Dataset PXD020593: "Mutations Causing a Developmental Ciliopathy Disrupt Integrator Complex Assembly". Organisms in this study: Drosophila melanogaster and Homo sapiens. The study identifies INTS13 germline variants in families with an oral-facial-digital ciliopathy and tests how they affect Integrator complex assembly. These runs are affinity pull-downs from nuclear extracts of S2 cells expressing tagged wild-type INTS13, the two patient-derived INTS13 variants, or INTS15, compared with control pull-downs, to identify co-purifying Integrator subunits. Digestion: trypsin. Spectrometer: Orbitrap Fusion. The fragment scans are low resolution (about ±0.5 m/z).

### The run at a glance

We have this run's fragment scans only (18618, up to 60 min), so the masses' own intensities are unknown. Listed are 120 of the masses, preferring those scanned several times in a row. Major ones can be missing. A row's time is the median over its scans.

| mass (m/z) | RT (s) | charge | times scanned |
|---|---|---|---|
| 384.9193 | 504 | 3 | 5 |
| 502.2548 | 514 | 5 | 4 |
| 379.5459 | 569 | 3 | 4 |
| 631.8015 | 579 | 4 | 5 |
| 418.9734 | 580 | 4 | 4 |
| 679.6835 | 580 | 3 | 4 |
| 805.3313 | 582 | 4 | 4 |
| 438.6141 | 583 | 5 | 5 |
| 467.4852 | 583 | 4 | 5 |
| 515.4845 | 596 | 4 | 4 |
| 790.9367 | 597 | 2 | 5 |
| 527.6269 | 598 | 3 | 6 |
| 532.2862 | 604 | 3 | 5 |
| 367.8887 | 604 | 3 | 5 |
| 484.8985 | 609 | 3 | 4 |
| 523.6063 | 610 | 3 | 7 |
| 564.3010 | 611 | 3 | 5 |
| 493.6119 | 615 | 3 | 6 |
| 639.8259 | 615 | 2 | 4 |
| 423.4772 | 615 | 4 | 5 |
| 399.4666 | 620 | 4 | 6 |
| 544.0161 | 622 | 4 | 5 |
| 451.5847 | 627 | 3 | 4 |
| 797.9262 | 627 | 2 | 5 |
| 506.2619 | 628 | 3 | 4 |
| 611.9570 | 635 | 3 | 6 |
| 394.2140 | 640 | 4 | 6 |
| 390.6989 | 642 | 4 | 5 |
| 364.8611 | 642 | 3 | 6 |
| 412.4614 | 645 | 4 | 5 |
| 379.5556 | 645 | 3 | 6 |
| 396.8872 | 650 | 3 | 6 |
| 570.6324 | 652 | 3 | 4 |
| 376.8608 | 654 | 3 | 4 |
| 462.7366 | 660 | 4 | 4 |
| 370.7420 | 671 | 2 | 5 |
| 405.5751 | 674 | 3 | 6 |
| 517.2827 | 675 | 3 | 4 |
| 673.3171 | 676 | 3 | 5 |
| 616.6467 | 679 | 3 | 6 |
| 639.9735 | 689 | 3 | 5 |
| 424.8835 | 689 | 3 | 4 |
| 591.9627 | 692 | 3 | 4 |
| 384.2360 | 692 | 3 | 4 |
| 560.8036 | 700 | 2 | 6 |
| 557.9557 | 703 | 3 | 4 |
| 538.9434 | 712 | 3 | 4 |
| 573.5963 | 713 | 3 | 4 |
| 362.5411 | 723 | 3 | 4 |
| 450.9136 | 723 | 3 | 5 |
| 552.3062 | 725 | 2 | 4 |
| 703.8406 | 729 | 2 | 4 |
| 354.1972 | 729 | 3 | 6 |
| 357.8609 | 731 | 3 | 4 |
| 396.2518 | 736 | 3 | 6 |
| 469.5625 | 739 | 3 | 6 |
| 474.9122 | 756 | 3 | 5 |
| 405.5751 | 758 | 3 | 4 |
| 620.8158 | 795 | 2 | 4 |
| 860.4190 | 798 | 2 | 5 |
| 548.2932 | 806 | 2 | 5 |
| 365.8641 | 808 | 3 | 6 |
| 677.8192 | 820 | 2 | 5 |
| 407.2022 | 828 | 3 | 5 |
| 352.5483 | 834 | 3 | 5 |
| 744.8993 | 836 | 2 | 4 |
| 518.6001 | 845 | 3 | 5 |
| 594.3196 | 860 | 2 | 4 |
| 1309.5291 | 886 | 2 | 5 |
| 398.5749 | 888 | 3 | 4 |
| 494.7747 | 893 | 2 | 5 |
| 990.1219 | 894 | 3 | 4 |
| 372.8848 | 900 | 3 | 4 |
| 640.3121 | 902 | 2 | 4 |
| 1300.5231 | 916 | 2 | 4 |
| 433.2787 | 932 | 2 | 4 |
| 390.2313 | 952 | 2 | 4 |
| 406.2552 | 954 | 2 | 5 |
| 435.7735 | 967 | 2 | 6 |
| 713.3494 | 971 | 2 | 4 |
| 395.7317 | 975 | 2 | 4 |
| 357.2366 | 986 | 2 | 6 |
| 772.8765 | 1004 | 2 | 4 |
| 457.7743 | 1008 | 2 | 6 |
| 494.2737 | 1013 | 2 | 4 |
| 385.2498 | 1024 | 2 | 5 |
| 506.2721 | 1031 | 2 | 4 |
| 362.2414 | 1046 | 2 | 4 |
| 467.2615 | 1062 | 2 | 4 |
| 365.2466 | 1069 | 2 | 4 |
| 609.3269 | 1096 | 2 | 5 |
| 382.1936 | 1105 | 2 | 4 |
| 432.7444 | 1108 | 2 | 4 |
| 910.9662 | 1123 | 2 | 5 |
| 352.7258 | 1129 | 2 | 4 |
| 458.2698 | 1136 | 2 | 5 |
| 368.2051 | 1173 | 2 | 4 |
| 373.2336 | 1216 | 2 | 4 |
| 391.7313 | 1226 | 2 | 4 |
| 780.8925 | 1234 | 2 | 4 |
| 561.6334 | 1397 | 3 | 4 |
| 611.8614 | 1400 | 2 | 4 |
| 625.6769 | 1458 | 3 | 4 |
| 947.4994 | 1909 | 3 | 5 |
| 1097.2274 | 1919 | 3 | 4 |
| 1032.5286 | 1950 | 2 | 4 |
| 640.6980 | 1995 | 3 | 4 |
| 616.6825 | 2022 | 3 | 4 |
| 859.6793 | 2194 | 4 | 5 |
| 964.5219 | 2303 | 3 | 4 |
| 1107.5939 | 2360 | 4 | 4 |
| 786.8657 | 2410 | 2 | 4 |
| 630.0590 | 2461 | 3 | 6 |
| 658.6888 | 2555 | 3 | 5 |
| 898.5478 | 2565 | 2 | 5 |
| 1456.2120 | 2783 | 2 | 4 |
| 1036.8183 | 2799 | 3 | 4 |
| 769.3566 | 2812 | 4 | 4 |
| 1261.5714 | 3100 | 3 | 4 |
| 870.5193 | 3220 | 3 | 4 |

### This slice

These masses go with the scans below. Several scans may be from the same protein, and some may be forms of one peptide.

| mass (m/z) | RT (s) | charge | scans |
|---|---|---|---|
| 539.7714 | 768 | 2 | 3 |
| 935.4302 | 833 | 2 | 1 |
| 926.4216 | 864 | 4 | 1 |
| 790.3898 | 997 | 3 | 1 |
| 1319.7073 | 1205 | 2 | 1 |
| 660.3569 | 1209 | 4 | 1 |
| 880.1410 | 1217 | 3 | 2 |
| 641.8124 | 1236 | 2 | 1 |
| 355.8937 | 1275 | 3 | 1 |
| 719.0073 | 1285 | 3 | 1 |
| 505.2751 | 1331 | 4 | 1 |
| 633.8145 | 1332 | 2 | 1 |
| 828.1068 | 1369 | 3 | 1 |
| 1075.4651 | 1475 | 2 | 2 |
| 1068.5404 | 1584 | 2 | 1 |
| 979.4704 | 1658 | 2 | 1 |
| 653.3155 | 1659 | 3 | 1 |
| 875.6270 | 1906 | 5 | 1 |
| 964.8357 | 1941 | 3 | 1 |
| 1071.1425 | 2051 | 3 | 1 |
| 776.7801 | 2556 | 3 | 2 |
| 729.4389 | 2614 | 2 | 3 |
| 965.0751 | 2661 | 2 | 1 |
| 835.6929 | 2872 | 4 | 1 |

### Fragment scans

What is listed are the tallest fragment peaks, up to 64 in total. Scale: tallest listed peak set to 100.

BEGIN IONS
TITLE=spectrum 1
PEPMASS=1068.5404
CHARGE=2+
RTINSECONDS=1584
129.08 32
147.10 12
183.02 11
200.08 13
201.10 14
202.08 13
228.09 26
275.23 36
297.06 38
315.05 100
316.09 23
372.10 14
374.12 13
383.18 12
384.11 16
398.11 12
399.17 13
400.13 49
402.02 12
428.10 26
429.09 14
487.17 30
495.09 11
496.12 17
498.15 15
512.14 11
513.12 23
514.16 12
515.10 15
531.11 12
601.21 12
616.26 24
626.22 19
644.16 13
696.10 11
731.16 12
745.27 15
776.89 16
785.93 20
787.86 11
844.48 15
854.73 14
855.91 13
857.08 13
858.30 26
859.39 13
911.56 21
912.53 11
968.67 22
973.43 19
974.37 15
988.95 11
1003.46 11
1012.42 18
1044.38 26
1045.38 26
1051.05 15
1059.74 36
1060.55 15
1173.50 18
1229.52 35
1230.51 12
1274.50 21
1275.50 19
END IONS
Best match: ISNLSESMTEADLEELVKK
Confidence: 0.99
Source protein: Eukaryotic translation initiation factor 3 subunit G-1 (eIF3g1, Q9W4X7)
Assignments:
b3 315.05
a4 400.13
b3-18 297.06
precursor-18(2+) 1059.74
y2 275.23
y1-18 or y2-18(2+) 129.08
y4 487.17
y7 858.30
y9 1044.38
b4 428.10
y5 616.26
y11 1274.50
y16(2+) 911.56
b6-18 626.22
y8 973.43
y11 iso1 1275.50
y10 1173.50
y6 745.27
b5 515.10
b5-17 498.15
y8 iso1 974.37
b2 201.10
y7 iso1 859.39
b6 644.16
y3 374.12
b7 731.16
y1 147.10
b2-18 183.02

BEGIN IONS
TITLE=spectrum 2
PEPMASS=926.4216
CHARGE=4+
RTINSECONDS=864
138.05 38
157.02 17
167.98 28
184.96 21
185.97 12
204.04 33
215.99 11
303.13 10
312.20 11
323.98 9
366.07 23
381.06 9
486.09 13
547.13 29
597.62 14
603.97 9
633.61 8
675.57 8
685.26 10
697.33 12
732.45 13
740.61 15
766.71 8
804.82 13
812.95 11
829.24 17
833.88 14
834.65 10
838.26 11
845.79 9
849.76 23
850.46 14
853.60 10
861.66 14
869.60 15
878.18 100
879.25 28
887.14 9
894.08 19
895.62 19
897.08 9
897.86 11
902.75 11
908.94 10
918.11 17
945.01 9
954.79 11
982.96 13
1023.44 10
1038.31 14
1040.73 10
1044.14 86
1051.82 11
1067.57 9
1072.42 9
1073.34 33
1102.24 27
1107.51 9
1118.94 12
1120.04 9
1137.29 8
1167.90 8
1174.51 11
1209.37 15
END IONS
Best match: LASQSSPSPVDNHGSSGGGNSLSVSAVSSNSSSSHM(ox)QR
Confidence: 0.90
Source protein: Simjang, isoform E (simj, M9PF79)
Assignments:
y32(3+) 1044.14
b2 184.96
y1-18 or a2 157.02
b17(2+) 804.82
y13(2+) 697.33
y2 303.13

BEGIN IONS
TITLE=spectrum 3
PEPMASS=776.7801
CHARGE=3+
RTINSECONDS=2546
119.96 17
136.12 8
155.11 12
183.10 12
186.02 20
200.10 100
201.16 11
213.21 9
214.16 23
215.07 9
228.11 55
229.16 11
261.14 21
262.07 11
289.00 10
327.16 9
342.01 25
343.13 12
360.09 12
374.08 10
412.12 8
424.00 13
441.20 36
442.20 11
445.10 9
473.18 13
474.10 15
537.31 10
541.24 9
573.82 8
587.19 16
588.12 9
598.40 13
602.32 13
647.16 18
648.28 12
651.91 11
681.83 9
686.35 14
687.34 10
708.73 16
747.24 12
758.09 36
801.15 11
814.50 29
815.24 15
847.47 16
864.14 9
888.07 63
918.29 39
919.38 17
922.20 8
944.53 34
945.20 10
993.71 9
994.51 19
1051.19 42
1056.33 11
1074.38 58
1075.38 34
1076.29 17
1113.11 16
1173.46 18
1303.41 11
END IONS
Best match: NINVIFIVLEVGVATVTKENR
Confidence: 0.99
Source protein: SOSS complex subunit B homolog (CG5181, Q9VM17)
Assignments:
a2 200.10
y16(2+) 888.07
y10 1074.38
b2 228.11
y19(2+) 1051.19
y8 918.29
y14(2+) 758.09
b4 441.20
y17(2+) 944.53
y10 iso1 1075.38
y15(2+) or b7 814.50
b3 342.01
y18(2+) 994.51
y5 647.16
y11 1173.46
y8 iso1 919.38
imm. F 119.96
y13(2+) 708.73
y11(2+) 587.19
y7 847.47
b4-17 or y7(2+) 424.00
b4 iso1 442.20
y12(2+) 651.91
y2 289.00

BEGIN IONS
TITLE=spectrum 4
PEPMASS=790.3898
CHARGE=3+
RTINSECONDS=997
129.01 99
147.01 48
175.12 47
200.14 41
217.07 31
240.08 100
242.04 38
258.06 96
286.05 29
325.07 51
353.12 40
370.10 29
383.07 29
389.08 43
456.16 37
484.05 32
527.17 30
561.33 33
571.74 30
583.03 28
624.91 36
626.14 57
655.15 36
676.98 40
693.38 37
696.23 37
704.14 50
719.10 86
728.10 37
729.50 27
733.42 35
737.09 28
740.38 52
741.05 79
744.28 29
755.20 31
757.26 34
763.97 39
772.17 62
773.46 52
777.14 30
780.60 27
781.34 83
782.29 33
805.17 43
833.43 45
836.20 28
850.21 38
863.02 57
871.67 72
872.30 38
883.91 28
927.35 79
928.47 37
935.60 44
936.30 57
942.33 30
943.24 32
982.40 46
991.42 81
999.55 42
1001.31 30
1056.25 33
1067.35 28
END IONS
Best match: EQIQQSEANLSAQHTALMNQK
Confidence: 0.99
Source protein: SR-related CTD associated factor 6 (scaf6, Q8I9J8)
Assignments:
y1-18 129.01
b2 258.06
y16(2+) 871.67
y17(2+) 936.30
y6 704.14
y1 147.01
b15(2+) 833.43
y7 805.17
y3 389.08
y14(2+) 763.97
y10(2+) or b10(2+) 571.74
y8 942.33

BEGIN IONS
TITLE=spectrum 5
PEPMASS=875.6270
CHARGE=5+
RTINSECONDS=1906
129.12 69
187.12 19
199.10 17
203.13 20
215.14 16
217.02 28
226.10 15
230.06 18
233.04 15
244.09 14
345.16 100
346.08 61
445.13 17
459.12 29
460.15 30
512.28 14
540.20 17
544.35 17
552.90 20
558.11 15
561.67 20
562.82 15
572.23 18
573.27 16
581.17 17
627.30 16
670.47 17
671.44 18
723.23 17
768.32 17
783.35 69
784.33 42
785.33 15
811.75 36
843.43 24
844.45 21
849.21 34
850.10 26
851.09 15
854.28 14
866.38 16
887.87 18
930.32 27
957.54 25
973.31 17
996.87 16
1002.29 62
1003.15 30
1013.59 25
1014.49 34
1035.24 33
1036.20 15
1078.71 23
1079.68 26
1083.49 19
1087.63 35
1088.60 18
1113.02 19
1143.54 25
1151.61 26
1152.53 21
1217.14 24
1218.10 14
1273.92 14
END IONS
Best match: NDKPGPNSQTTMVSEEIIMQFLNSKEDEKANDPLLDPTK
Confidence: 0.99
Source protein: Eukaryotic translation initiation factor 3 subunit G-1 (eIF3g1, Q9W4X7)
Assignments:
y3 345.16
y1-18 129.12
y7 783.35
y26(3+) 1002.29
y7 iso1 784.33
y21(3+) 811.75
y19(2+) 1087.63
y18(2+) 1014.49
y27(3+) 1035.24
y4 460.15
y24(3+) 930.32
y20(2+) 1151.61
y17(2+) 957.54
y21(2+) 1217.14
y10 1083.49
b2 230.06
y20(3+) 768.32
b7 723.23
y25(3+) 973.31
b5 512.28
y22(2+) 1273.92

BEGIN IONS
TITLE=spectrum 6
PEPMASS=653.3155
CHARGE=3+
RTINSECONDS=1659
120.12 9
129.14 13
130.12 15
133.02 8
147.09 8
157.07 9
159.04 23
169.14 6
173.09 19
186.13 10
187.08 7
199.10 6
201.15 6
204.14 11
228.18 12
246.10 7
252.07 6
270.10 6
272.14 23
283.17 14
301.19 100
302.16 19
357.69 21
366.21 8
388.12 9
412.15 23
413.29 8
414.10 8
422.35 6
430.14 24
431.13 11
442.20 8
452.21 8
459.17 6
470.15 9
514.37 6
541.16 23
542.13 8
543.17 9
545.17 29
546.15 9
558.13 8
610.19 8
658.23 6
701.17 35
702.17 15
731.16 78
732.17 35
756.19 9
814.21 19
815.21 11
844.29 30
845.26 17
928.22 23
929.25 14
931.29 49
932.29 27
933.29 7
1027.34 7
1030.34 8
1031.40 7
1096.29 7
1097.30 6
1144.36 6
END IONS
Best match: VGDPTAC(cam)INVSIWDEPGK
Confidence: 0.99
Source protein: SOSS complex subunit B homolog (CG5181, Q9VM17)
Assignments:
y3 301.19
y6 731.16
y8 931.29
y6 iso1 732.17
b7 701.17
y7 844.29
y5 545.17
y8 iso1 932.29
y4 430.14
imm. W 159.04
b3 272.14
b9 928.22
y4-18 412.15
b6 541.16
b8 814.21
y7 iso1 845.26
b7 iso1 702.17
b9 iso1 929.25
y2 204.14
b8 iso1 815.21
b5 470.15
y5 iso1 546.15
b2 157.07
y9 1030.34
b5-18 452.21
y6(2+) 366.21
y1 147.09
b6 iso1 542.13
b11(2+) 558.13
a5 442.20
y4-18 iso1 413.29
b10 1027.34
y10 1144.36
b10(2+) 514.37

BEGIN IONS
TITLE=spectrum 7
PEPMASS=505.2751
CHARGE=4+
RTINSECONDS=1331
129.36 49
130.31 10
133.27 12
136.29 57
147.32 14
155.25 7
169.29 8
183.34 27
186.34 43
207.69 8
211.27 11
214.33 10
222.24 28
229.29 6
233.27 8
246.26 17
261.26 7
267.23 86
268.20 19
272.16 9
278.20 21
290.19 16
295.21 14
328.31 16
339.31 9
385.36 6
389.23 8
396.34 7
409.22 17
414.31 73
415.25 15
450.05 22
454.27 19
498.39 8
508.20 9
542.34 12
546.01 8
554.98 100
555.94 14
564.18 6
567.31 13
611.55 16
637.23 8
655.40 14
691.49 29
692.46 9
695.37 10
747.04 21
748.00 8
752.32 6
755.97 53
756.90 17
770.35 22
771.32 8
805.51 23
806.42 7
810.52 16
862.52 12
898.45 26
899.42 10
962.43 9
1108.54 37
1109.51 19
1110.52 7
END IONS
Best match: MYNVEC(cam)IPIKDIKPGLK
Confidence: 0.99
Source protein: SOSS complex subunit B homolog (CG5181, Q9VM17)
Assignments:
y10(2+) 554.98
a2 267.23
y4 414.31
imm. Y 136.29
y13(2+) 755.97
y10 1108.54
y12(2+) 691.49
y8 898.45
y14(2+) 805.51
y7 770.35
y8(2+) 450.05
y10 iso1 1109.51
b3 409.22
y6(2+) 328.31
y11(2+) 611.55
y4 iso1 415.25
y6 655.40
b2 295.21
y5 542.34
y15(2+) 862.52
y8 iso1 899.42
b4 508.20
y7 iso1 771.32
b5 637.23
y4(2+) 207.69
y4-18 396.34
y7-18 752.32

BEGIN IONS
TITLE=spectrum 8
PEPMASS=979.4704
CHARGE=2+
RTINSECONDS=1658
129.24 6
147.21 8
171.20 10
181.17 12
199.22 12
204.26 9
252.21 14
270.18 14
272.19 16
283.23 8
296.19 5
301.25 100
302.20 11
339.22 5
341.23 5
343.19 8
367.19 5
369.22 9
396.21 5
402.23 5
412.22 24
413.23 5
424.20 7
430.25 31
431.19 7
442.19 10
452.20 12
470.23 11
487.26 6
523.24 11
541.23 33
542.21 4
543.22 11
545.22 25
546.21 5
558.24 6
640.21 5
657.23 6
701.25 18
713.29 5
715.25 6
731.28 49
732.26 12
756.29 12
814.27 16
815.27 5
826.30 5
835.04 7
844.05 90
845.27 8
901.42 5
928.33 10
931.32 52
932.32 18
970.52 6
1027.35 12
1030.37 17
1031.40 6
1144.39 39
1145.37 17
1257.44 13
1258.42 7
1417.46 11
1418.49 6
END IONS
Same neutral mass as scan 6, at another charge and at about the same time. Shared peaks include that scan's y2, y3, y4, y5, y6, y8, y9 and y10.
Best match: VGDPTAC(cam)INVSIWDEPGK
Confidence: 0.99
Source protein: SOSS complex subunit B homolog (CG5181, Q9VM17)
Assignments:
y3 301.25
y15(2+) or y7 844.05
y8 931.32
y6 731.28
y10 1144.39
b6 541.23
y4 430.25
y5 545.22
y4-18 412.22
y8 iso1 932.32
b7 701.25
y10 iso1 1145.37
y9 1030.37
b8 814.27
b3 272.19
y11 1257.44
y6 iso1 732.26
b5-18 452.20
b10 1027.35
y12 1417.46
b5 470.23
b6-18 523.24
b9 928.33
a5 442.19
b4 369.22
y2 204.26
y1 147.21
y11 iso1 1258.42
y4 iso1 431.19
y9 iso1 1031.40
precursor-18(2+) 970.52
y12 iso1 1418.49
b8 iso1 815.27
y7-18 826.30
y6-18 713.29
a4 341.23
y16(2+) 901.42
y5 iso1 546.21
b6 iso1 542.21

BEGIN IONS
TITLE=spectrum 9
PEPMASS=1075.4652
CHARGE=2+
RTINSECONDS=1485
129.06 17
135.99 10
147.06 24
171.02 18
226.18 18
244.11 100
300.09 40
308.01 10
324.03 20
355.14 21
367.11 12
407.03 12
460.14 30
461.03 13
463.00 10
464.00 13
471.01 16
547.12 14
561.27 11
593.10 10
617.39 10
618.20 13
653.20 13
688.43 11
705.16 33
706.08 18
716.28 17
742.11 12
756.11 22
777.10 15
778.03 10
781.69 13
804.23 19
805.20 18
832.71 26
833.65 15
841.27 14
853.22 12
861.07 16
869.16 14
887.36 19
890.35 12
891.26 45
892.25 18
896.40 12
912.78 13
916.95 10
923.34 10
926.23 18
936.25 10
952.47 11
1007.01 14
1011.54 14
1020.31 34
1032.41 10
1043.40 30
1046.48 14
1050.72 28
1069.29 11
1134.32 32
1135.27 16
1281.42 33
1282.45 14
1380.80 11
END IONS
Best match: IGEYC(cam)M(ox)VFNESVNMSEPK
Confidence: 0.99
Source protein: SOSS complex subunit B homolog (CG5181, Q9VM17)
Assignments:
y2 244.11
y8 891.26
b3 300.09
y9 1020.31
y11 1281.42
y6 705.16
y10 1134.32
y4 460.14
y1 147.06
y7 804.23
y6 iso1 706.08
b2 171.02
y8 iso1 892.25
y10 iso1 1135.27
b7 869.16
y11 iso1 1282.45
a7 841.27
a6 742.11
imm. Y 135.99
b4 463.00

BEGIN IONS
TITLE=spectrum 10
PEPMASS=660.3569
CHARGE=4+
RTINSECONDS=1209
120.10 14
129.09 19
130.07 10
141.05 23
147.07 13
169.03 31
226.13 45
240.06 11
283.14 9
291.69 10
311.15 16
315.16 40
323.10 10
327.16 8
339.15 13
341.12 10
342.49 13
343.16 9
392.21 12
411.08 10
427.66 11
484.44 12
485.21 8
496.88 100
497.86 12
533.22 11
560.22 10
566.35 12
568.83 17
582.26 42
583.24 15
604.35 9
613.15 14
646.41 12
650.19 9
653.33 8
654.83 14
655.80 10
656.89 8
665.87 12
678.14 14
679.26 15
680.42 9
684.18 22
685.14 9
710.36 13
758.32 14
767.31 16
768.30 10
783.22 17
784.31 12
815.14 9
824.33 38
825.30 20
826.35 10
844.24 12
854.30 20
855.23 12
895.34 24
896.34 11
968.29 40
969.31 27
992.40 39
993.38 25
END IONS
Best match: RAEQQAVANPAATPAGLPAGGGAPGLPAK
Confidence: 0.99
Source protein: SOSS complex subunit B homolog (CG5181, Q9VM17)
Assignments:
y12(2+) 496.88
y6 582.26
y3 315.16
b9 968.29
y12 992.40
y10 824.33
b9 iso1 969.31
y11 895.34
b6 684.18
y10 iso1 825.30
b8 854.30
b11(2+) 568.83
b7 783.22
y9 767.31
y6 iso1 583.24
b5 613.15
b13(2+) 654.83
y1 147.07
b6(2+) 342.49
y8 710.36
b7(2+) 392.21
b8 iso1 855.23
y16(2+) 665.87
b8(2+) 427.66
b10(2+) 533.22
y11 iso1 896.34
y9 iso1 768.30
y4-17 411.08
y6(2+) 291.69
b6 iso1 685.14
b12(2+) 604.35
y7 653.33
y7(2+) 327.16

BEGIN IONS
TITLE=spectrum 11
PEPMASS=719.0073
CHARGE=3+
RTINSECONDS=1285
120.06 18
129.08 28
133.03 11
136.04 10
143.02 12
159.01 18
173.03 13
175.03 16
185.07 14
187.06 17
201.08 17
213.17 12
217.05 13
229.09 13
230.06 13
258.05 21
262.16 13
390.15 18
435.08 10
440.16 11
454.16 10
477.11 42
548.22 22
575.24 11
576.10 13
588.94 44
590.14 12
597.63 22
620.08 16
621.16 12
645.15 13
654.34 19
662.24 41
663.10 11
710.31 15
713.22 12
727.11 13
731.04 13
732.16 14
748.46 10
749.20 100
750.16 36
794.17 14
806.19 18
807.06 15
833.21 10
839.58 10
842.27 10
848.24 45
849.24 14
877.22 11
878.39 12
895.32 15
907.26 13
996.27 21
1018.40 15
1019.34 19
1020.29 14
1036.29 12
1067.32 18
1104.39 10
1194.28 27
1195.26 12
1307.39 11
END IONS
Best match: DYRPM(ox)DLETGLVSNASGSAR
Confidence: 0.99
Source protein: Ribosomal RNA-processing protein 42 (Rrp42, Q29QQ9)
Assignments:
y8 749.20
y9 848.24
b10-18(2+) 588.94
y5 477.11
y7 662.24
y8 iso1 750.16
b10 1194.28
b10(2+) 597.63
y6 548.22
b8-17 1019.34
b11(2+) 654.34
y4 390.15
y1 175.03
y11 1018.40
b6 794.17
b8-17 iso1 1020.29
y9 iso1 849.24
y7-17 or b11-18(2+) 645.15
b7 907.26
b10 iso1 1195.26
precursor-18(3+) 713.22
b8 1036.29
b11 1307.39
y7 iso1 663.10
imm. Y 136.04
b7(2+) 454.16
b3 435.08

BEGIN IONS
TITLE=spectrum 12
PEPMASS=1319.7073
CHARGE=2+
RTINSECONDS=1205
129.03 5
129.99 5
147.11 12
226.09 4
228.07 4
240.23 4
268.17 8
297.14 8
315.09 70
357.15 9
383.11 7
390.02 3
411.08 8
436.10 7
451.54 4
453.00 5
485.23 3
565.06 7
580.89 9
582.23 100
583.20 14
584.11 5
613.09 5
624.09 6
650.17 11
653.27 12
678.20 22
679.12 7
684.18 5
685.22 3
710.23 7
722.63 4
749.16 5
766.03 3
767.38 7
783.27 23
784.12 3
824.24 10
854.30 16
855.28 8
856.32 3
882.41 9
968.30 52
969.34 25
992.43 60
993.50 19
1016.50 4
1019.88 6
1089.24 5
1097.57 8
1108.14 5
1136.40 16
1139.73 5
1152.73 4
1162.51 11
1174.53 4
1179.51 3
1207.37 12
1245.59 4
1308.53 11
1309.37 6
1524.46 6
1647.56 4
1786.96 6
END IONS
The same neutral mass as scan 10, in a different charge state and at about the same time. The peaks in common include that scan's y1, y3, y6, y7, y8, y9, y10 and y12.
Best match: RAEQQAVANPAATPAGLPAGGGAPGLPAK
Confidence: 0.99
Source protein: SOSS complex subunit B homolog (CG5181, Q9VM17)
Assignments:
y6 582.23
y3 315.09
y12 992.43
b9 968.30
b9 iso1 969.34
b7 783.27
y12 iso1 993.50
b8 854.30
b11 1136.40
y6 iso1 583.20
y7 653.27
y1 147.11
b12 1207.37
y14 1162.51
b13 1308.53
y10 824.24
b3 357.15
y3-18 297.14
y4-17 411.08
b8 iso1 855.28
y9 767.38
y8 710.23
b13 iso1 1309.37
b5 613.09
b6 684.18
b2 228.07
a12 1179.51
b7 iso1 784.12

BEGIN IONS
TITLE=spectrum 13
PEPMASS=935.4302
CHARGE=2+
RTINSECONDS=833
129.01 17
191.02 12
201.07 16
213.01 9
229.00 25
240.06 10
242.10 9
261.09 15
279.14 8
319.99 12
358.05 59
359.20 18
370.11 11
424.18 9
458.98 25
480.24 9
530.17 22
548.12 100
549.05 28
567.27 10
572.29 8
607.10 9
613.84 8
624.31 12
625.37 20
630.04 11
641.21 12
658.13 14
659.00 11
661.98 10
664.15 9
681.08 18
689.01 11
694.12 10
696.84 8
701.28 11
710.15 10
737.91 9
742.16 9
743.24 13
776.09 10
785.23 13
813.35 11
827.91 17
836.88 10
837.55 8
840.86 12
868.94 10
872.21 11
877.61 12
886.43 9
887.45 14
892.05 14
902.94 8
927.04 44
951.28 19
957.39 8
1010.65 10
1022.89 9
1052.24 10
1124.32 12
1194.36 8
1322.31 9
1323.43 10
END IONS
Best match: DKGKYTEETAAQPMETA
Confidence: 0.99
Source protein: GEO07453p1 (RpL26, Q9VVU2)
Assignments:
y5 548.12
y5 iso1 549.05
y5-18 530.17
b8 951.28
y6-18 658.13
y14(2+) 785.23
y2 191.02
y3 319.99
b9 1052.24
b11 1194.36

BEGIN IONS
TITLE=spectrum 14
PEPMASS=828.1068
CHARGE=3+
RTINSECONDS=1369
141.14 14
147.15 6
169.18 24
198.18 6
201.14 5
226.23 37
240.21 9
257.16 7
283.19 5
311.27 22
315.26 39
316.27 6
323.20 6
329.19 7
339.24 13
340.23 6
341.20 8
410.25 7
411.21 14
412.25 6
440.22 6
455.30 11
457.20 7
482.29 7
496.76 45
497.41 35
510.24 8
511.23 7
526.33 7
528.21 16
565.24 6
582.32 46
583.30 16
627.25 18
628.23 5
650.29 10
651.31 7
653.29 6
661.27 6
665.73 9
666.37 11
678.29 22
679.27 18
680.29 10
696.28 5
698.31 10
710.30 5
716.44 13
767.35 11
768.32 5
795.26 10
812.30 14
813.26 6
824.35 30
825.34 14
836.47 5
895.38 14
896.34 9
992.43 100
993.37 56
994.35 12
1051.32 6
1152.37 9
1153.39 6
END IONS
Compared with scan 10, the neutral mass is about 156.10 Da lighter. Recurring here: scan 10's y6, y7, y8, y9, y10, y11, y12 and y12(2+). Moved by the same mass: scan 10's b5 to 457.20 (b4 here), b6 to 528.21 (b5 here), b7 to 627.25 (b6 here), b8 to 698.31 (b7 here), b9 to 812.30 (b8 here).
Best match: AEQQAVANPAATPAGLPAGGGAPGLPAK
Confidence: 0.99
Source protein: SOSS complex subunit B homolog (CG5181, Q9VM17)
Assignments:
y12 992.43
y12 iso1 993.37
y6 582.32
y12(2+) 496.76
y3 315.26
y10 824.35
b6 627.25
y6 iso1 583.30
b5 528.21
y11 895.38
y10 iso1 825.34
y4-17 411.21
b8 812.30
y17(2+) 716.44
y9 767.35
b9(2+) 455.30
y16(2+) 666.37
b7 698.31
b8-17 795.26
b12 1152.37
y11 iso1 896.34
b5-18 510.24
b3 329.19
b4 457.20
y4-18 410.25
b8 iso1 813.26
b11 1051.32
y7 653.29
b12 iso1 1153.39
y1 147.15
y6-17 565.24
y8 710.30
b6 iso1 628.23
y9 iso1 768.32

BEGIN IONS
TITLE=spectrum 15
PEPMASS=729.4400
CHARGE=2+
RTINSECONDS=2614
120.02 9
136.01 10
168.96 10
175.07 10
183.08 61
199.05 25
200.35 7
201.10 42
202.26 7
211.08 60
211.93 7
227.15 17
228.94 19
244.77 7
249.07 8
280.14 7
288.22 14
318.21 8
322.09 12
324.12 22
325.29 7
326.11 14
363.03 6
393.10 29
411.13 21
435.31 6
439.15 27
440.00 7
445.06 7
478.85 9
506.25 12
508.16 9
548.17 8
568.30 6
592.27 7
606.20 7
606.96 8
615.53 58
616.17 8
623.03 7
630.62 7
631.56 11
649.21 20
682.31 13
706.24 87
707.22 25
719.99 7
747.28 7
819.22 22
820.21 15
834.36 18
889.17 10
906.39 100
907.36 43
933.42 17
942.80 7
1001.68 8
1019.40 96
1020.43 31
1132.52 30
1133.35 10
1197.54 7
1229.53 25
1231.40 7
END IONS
Best match: DIPLLSLGTILFR
Confidence: 0.99
Source protein: LD19190p (Dmel\CG11436, Q9W4J6)
Assignments:
y8 906.39
y9 1019.40
y6 706.24
b2-18 211.08
y11(2+) 615.53
y8 iso1 907.36
a2 201.10
y9 iso1 1020.43
y10 1132.52
b4 439.15
y11 1229.53
y6 iso1 707.22
y7 819.22
a4 411.13
y5 649.21
b2 228.94
y7 iso1 820.21
b3 326.11
y2 322.09
y1 175.07
y10 iso1 1133.35
imm. F 120.02
y4 548.17
y11-18(2+) 606.20
b4 iso1 440.00

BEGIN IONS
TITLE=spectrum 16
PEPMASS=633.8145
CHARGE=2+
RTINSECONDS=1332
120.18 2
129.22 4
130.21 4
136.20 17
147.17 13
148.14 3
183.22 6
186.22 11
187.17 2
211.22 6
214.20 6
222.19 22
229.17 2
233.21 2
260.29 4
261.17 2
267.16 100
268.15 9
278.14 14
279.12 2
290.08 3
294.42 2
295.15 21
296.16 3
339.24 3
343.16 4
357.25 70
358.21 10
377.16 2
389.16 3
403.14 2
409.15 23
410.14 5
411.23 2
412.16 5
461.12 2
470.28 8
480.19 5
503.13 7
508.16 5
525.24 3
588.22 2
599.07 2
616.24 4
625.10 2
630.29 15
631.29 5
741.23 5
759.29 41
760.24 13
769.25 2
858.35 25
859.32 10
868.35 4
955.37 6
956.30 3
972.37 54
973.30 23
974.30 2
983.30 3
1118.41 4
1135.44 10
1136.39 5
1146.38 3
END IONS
Compared with scan 7, this peptide measures about 751.46 Da lighter. Recurring here: that scan's b2, b3 and b4. Shifted by that mass: scan 7's y8 to 147.17 (y1 here), y10 to 357.25 (y3 here).
Best match: MYNVEC(cam)IPIK
Confidence: 0.99
Source protein: SOSS complex subunit B homolog (CG5181, Q9VM17)
Assignments:
a2 267.16
y3 357.25
y8 972.37
y6 759.29
y7 858.35
y8 iso1 973.30
b3 409.15
b2 295.15
imm. Y 136.20
y5 630.29
y1 147.17
y6 iso1 760.24
y3 iso1 358.21
y9 1135.44
y7 iso1 859.32
y4 470.28
y8-17 955.37
y9 iso1 1136.39
y6-18 741.23
y5 iso1 631.29
b3 iso1 410.14
a4 480.19
b4 508.16
y2 260.29
y9-17 1118.41
y3-18 339.24
y8-17 iso1 956.30
a6 769.25

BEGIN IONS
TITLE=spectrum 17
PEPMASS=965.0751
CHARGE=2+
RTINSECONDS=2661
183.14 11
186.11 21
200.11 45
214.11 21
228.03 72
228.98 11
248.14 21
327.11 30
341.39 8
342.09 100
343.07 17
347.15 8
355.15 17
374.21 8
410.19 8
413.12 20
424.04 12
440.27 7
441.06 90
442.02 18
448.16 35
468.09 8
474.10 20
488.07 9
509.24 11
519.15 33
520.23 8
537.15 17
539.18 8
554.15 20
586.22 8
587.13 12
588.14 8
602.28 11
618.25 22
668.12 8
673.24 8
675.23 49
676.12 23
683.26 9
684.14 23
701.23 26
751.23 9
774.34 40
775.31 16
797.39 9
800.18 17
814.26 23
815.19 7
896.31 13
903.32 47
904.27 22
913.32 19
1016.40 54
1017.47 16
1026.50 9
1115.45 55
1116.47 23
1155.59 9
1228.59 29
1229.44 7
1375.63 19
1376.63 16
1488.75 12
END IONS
Relative to scan 3, this peptide measures about 399.18 Da lighter. Recurring here: that scan's b2, b3 and b4. Shifted by that mass: that scan's y5 to 248.14 (y2 here), y7 to 448.16 (y4 here), y8 to 519.15 (y5 here), y10 to 675.23 (y7 here), y11 to 774.34 (y8 here).
Best match: NINVIFIVLEVGVATVTK
Confidence: 0.99
Source protein: SOSS complex subunit B homolog (CG5181, Q9VM17)
Assignments:
b3 342.09
b4 441.06
b2 228.03
y11 1115.45
y10 1016.40
y7 675.23
y9 903.32
a2 200.11
y8 774.34
y4 448.16
y5 519.15
y12 1228.59
b6 701.23
b7 814.26
y7 iso1 676.12
b6-17 684.14
y11 iso1 1116.47
y6 618.25
y9 iso1 904.27
y2 248.14
b5 554.15
a4 413.12
y13 1375.63
b8 913.32
b4 iso1 442.02
b5-17 537.15
y13 iso1 1376.63
y10 iso1 1017.47
y8 iso1 775.31
b8-17 896.31
y14 1488.75
b4-17 424.04
b9 1026.50
b6-18 683.26
b7-17 797.39
b10 1155.59
y3 347.15
y5 iso1 520.23
a6 673.24
y12 iso1 1229.44
b7 iso1 815.19

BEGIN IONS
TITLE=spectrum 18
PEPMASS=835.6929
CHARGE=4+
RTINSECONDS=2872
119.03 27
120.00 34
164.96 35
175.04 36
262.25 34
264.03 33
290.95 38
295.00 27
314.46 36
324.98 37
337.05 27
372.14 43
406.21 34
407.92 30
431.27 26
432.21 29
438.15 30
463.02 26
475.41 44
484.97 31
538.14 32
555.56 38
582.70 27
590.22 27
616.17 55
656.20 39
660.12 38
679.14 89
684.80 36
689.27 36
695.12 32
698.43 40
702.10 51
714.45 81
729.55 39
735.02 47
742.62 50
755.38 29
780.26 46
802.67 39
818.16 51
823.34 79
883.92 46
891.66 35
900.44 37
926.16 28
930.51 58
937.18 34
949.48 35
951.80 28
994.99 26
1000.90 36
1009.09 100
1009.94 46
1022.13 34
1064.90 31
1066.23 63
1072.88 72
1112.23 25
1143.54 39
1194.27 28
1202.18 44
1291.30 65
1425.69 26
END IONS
Best match: no reliable match

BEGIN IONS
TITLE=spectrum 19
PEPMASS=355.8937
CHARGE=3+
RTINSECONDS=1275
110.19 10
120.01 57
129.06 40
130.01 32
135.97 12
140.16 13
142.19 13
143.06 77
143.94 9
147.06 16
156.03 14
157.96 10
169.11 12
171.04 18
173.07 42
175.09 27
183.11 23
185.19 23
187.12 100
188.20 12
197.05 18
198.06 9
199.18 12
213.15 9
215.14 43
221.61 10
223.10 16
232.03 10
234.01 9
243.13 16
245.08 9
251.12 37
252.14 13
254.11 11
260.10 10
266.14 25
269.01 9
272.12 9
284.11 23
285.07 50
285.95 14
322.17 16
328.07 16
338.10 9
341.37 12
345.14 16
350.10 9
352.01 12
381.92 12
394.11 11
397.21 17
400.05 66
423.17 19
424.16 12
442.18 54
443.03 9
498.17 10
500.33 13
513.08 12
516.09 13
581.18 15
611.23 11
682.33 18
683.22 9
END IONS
Best match: VLELLTIHK
Confidence: 0.90
Source protein: Surfeit locus protein 6 homolog (Surf6, Q9VDS6)
Assignments:
y1-18 129.06
y2-18 266.14
a2 185.19
y2 284.11
y3 397.21
y1 147.06
y5 611.23
imm. H 110.19
y4 498.17
precursor-18(3+) 350.10
b2 213.15

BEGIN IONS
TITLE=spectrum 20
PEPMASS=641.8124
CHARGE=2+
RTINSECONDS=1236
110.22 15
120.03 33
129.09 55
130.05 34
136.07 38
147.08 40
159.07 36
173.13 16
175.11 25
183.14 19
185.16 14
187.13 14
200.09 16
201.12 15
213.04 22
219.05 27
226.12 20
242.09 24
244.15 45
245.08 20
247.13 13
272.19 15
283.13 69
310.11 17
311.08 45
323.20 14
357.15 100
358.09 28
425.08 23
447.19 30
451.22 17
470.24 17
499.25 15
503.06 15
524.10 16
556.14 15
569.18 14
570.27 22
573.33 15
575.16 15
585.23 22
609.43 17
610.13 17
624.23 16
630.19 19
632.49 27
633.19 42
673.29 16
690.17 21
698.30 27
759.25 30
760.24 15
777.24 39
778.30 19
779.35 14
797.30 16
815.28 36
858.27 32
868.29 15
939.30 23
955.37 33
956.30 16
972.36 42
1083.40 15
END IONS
Compared with scan 16, the neutral mass is about 16.00 Da heavier. Recurring here: scan 16's y1, y3, y4, y5, y6, y7 and y8. Moved by the same mass: that scan's b2 to 311.08, b3 to 425.08, b4 to 524.10.
Best match: M(ox)YNVEC(cam)IPIK
Confidence: 0.98
Source protein: SOSS complex subunit B homolog (CG5181, Q9VM17)
Assignments:
y3 357.15
a2 283.13
y1-18 129.09
b2 311.08
y8 972.36
y1 147.08
imm. Y 136.07
a1 120.03
y7 858.27
y6 759.25
y3 iso1 358.09
y2-18 242.09
b3 425.08
y5 630.19
y4 470.24
b4 524.10
y6 iso1 760.24

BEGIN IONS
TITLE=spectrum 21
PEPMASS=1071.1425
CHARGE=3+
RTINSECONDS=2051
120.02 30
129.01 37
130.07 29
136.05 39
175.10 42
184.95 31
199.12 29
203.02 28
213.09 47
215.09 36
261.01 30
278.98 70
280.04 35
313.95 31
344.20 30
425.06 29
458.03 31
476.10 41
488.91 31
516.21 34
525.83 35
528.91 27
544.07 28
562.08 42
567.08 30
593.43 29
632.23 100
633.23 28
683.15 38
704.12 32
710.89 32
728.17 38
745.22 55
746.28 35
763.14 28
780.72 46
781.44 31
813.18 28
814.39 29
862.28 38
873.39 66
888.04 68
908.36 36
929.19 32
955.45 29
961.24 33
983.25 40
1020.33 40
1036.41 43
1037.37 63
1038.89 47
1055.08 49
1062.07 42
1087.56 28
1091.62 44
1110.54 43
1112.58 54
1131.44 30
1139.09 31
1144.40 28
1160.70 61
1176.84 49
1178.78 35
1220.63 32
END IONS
Best match: DSEDDSNETDTDLHEFPDLYQLGVSTLR
Confidence: 0.90
Source protein: Histone deacetylase complex subunit SAP30 homolog (Sap30, Q9VXB3)
Assignments:
y6 632.23
y15(2+) 888.04
y8 873.39
y20(2+) 1160.70
y7 745.22
y9 1036.41
y19(2+) 1110.54
y1 175.10
b5 562.08
y4 476.10
imm. Y 136.05
b2-18 184.95
b3-18 313.95
y10-18 1131.44
imm. F 120.02
b5-18 544.07
y6 iso1 633.23
b7 763.14
b2 203.02

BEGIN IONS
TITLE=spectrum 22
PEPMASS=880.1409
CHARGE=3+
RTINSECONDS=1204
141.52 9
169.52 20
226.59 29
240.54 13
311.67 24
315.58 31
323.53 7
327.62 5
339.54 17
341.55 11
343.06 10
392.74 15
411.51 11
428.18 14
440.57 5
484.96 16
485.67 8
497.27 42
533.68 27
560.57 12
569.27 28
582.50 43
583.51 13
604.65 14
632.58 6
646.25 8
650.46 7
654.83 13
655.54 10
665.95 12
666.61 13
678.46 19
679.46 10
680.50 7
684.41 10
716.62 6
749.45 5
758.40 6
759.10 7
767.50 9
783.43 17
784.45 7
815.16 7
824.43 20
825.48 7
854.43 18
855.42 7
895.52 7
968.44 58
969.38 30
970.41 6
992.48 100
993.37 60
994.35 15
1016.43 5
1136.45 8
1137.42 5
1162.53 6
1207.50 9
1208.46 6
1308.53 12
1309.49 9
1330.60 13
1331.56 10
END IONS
Same neutral mass as scan 12, at another charge and at about the same time. Recurring here: that scan's b8, b9, b11, b12, b13, y6, y10 and y12.
Best match: RAEQQAVANPAATPAGLPAGGGAPGLPAK
Confidence: 0.99
Source protein: SOSS complex subunit B homolog (CG5181, Q9VM17)
Assignments:
y12 992.48
y12 iso1 993.37
b9 968.44
y6 582.50
y12(2+) 497.27
b9 iso1 969.38
b11(2+) 569.27
b10(2+) 533.68
y10 824.43
b8 854.43
b7 783.43
b12(2+) 604.65
y4 428.18
y16 1330.60
b13(2+) 654.83
y6 iso1 583.51
b13 1308.53
y16(2+) 665.95
y16 iso1 1331.56
b6 684.41
b6(2+) 343.06
b13 iso1 1309.49
b12 1207.50
y9 or b16(2+) 767.50
b11 1136.45
b8 iso1 855.42
b7 iso1 784.45
y11 895.52
y10 iso1 825.48
y17(2+) 716.62
b16-18(2+) 758.40
b12 iso1 1208.46
b11 iso1 1137.42
y9-18 749.45

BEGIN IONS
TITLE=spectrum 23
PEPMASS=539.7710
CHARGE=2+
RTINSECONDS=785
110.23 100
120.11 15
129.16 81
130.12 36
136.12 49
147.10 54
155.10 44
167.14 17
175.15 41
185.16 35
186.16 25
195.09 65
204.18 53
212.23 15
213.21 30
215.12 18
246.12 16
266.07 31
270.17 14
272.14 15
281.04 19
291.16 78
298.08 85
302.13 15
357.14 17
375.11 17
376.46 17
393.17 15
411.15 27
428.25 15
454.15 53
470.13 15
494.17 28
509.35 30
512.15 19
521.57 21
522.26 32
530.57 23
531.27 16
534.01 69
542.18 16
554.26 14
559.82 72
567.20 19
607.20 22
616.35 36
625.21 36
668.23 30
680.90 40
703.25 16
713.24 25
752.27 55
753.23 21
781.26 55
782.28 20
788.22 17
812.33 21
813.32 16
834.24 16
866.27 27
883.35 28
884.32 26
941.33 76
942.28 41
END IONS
Best match: HC(cam)LTLYSGK
Confidence: 0.99
Source protein: SOSS complex subunit B homolog (CG5181, Q9VM17)
Assignments:
b2 298.08
y1-18 129.16
y3 291.16
y8 941.33
y7 781.26
y1 147.10
y4 454.15
y2 204.18
imm. Y 136.12
y8 iso1 942.28
b5 625.21
y6 668.23
b4-18 494.17
b3 411.15
b5-18 607.20
y7 iso1 782.28
y5 567.20
b4 512.15
b6 788.22
b3-18 393.17
a2 270.17

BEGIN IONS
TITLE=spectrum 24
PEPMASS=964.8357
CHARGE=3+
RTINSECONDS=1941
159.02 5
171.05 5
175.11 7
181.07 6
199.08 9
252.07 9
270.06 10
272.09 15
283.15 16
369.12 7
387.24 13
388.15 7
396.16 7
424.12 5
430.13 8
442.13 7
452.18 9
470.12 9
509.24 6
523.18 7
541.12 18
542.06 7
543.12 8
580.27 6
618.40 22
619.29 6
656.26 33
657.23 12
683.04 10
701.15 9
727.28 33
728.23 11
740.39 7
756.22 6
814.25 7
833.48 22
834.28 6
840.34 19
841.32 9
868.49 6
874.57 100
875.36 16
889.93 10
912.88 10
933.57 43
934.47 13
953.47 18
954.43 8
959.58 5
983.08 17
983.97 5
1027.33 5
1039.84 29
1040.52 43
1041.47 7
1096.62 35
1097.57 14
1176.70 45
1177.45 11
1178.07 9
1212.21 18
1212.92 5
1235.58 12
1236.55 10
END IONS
Against scan 8, the neutral mass is about 934.56 Da heavier. The peaks in common include that scan's b3, b5, b6, b7, b8 and b10. Moved by the same mass: scan 8's y3 to 1235.58 (y12 here).
Best match: VGDPTAC(cam)INVSIWDEPGKLIAPGDIVR
Confidence: 0.99
Source protein: SOSS complex subunit B homolog (CG5181, Q9VM17)
Assignments:
y24(3+) 874.57
y21(2+) 1176.70
y19(2+) 1040.52
y17(2+) 933.57
y20(2+) 1096.62
y7 727.28
y6 656.26
y12(2+) 618.40
y15(2+) 833.48
y8 840.34
y9 953.47
b6 541.12
y22(2+) 1212.21
y18(2+) 983.08
b3 272.09
y3 387.24
y6 iso1 657.23
y12 1235.58
y7 iso1 728.23
y16(2+) 889.93
y13(2+) 683.04
y12 iso1 1236.55
y25(3+) 912.88
b5-18 452.18
y4(2+) 252.07
y8 iso1 841.32
b7 701.15
b5 470.12
y9 iso1 954.43
b8 814.25
a5 442.13
b6 iso1 542.06
b6-18 523.18
y14(2+) 740.39
y1 175.11
imm. W 159.02
b10 1027.33

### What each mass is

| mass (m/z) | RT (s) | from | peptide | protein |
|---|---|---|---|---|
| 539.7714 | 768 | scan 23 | HC(cam)LTLYSGK | CG5181 |
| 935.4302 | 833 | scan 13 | DKGKYTEETAAQPMETA | RpL26 |
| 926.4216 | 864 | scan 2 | LASQSSPSPVDNHGSSGGGNSLSVSAVSSNSSSSHM(ox)QR | simj |
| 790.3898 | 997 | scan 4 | EQIQQSEANLSAQHTALMNQK | scaf6 |
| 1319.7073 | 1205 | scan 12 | RAEQQAVANPAATPAGLPAGGGAPGLPAK | CG5181 |
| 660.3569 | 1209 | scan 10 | RAEQQAVANPAATPAGLPAGGGAPGLPAK | CG5181 |
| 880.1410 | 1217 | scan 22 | RAEQQAVANPAATPAGLPAGGGAPGLPAK | CG5181 |
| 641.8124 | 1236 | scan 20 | M(ox)YNVEC(cam)IPIK | CG5181 |
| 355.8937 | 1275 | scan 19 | VLELLTIHK | Surf6 |
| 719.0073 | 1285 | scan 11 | DYRPM(ox)DLETGLVSNASGSAR | Rrp42 |
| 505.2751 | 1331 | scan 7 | MYNVEC(cam)IPIKDIKPGLK | CG5181 |
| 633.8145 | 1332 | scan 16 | MYNVEC(cam)IPIK | CG5181 |
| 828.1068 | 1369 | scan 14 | AEQQAVANPAATPAGLPAGGGAPGLPAK | CG5181 |
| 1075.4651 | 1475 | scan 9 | IGEYC(cam)M(ox)VFNESVNMSEPK | CG5181 |
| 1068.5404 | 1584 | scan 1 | ISNLSESMTEADLEELVKK | eIF3g1 |
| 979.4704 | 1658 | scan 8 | VGDPTAC(cam)INVSIWDEPGK | CG5181 |
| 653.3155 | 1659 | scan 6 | VGDPTAC(cam)INVSIWDEPGK | CG5181 |
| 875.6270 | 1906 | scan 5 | NDKPGPNSQTTMVSEEIIMQFLNSKEDEKANDPLLDPTK | eIF3g1 |
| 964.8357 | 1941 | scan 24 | VGDPTAC(cam)INVSIWDEPGKLIAPGDIVR | CG5181 |
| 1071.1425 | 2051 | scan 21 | DSEDDSNETDTDLHEFPDLYQLGVSTLR | Sap30 |
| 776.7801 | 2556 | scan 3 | NINVIFIVLEVGVATVTKENR | CG5181 |
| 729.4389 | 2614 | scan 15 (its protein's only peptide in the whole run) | DIPLLSLGTILFR | LD19190p (Q9W4J6) (rests on one peptide) |
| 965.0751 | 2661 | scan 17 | NINVIFIVLEVGVATVTK | CG5181 |
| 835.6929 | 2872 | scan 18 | unknown | - |

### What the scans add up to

- Scans 1 and 5: 2 peptides of Eukaryotic translation initiation factor 3 subunit G-1 (eIF3g1, Q9W4X7). These scans cover residues 79-117 and 192-210 of its 269 residues.
- Scans 3, 6, 7, 8, 9, 10, 12, 14, 16, 17, 20, 22, 23 and 24: 10 peptides of SOSS complex subunit B homolog (CG5181, Q9VM17). These scans cover residues 1-38, 45-71, 82-90 and 97-143 of its 204 residues.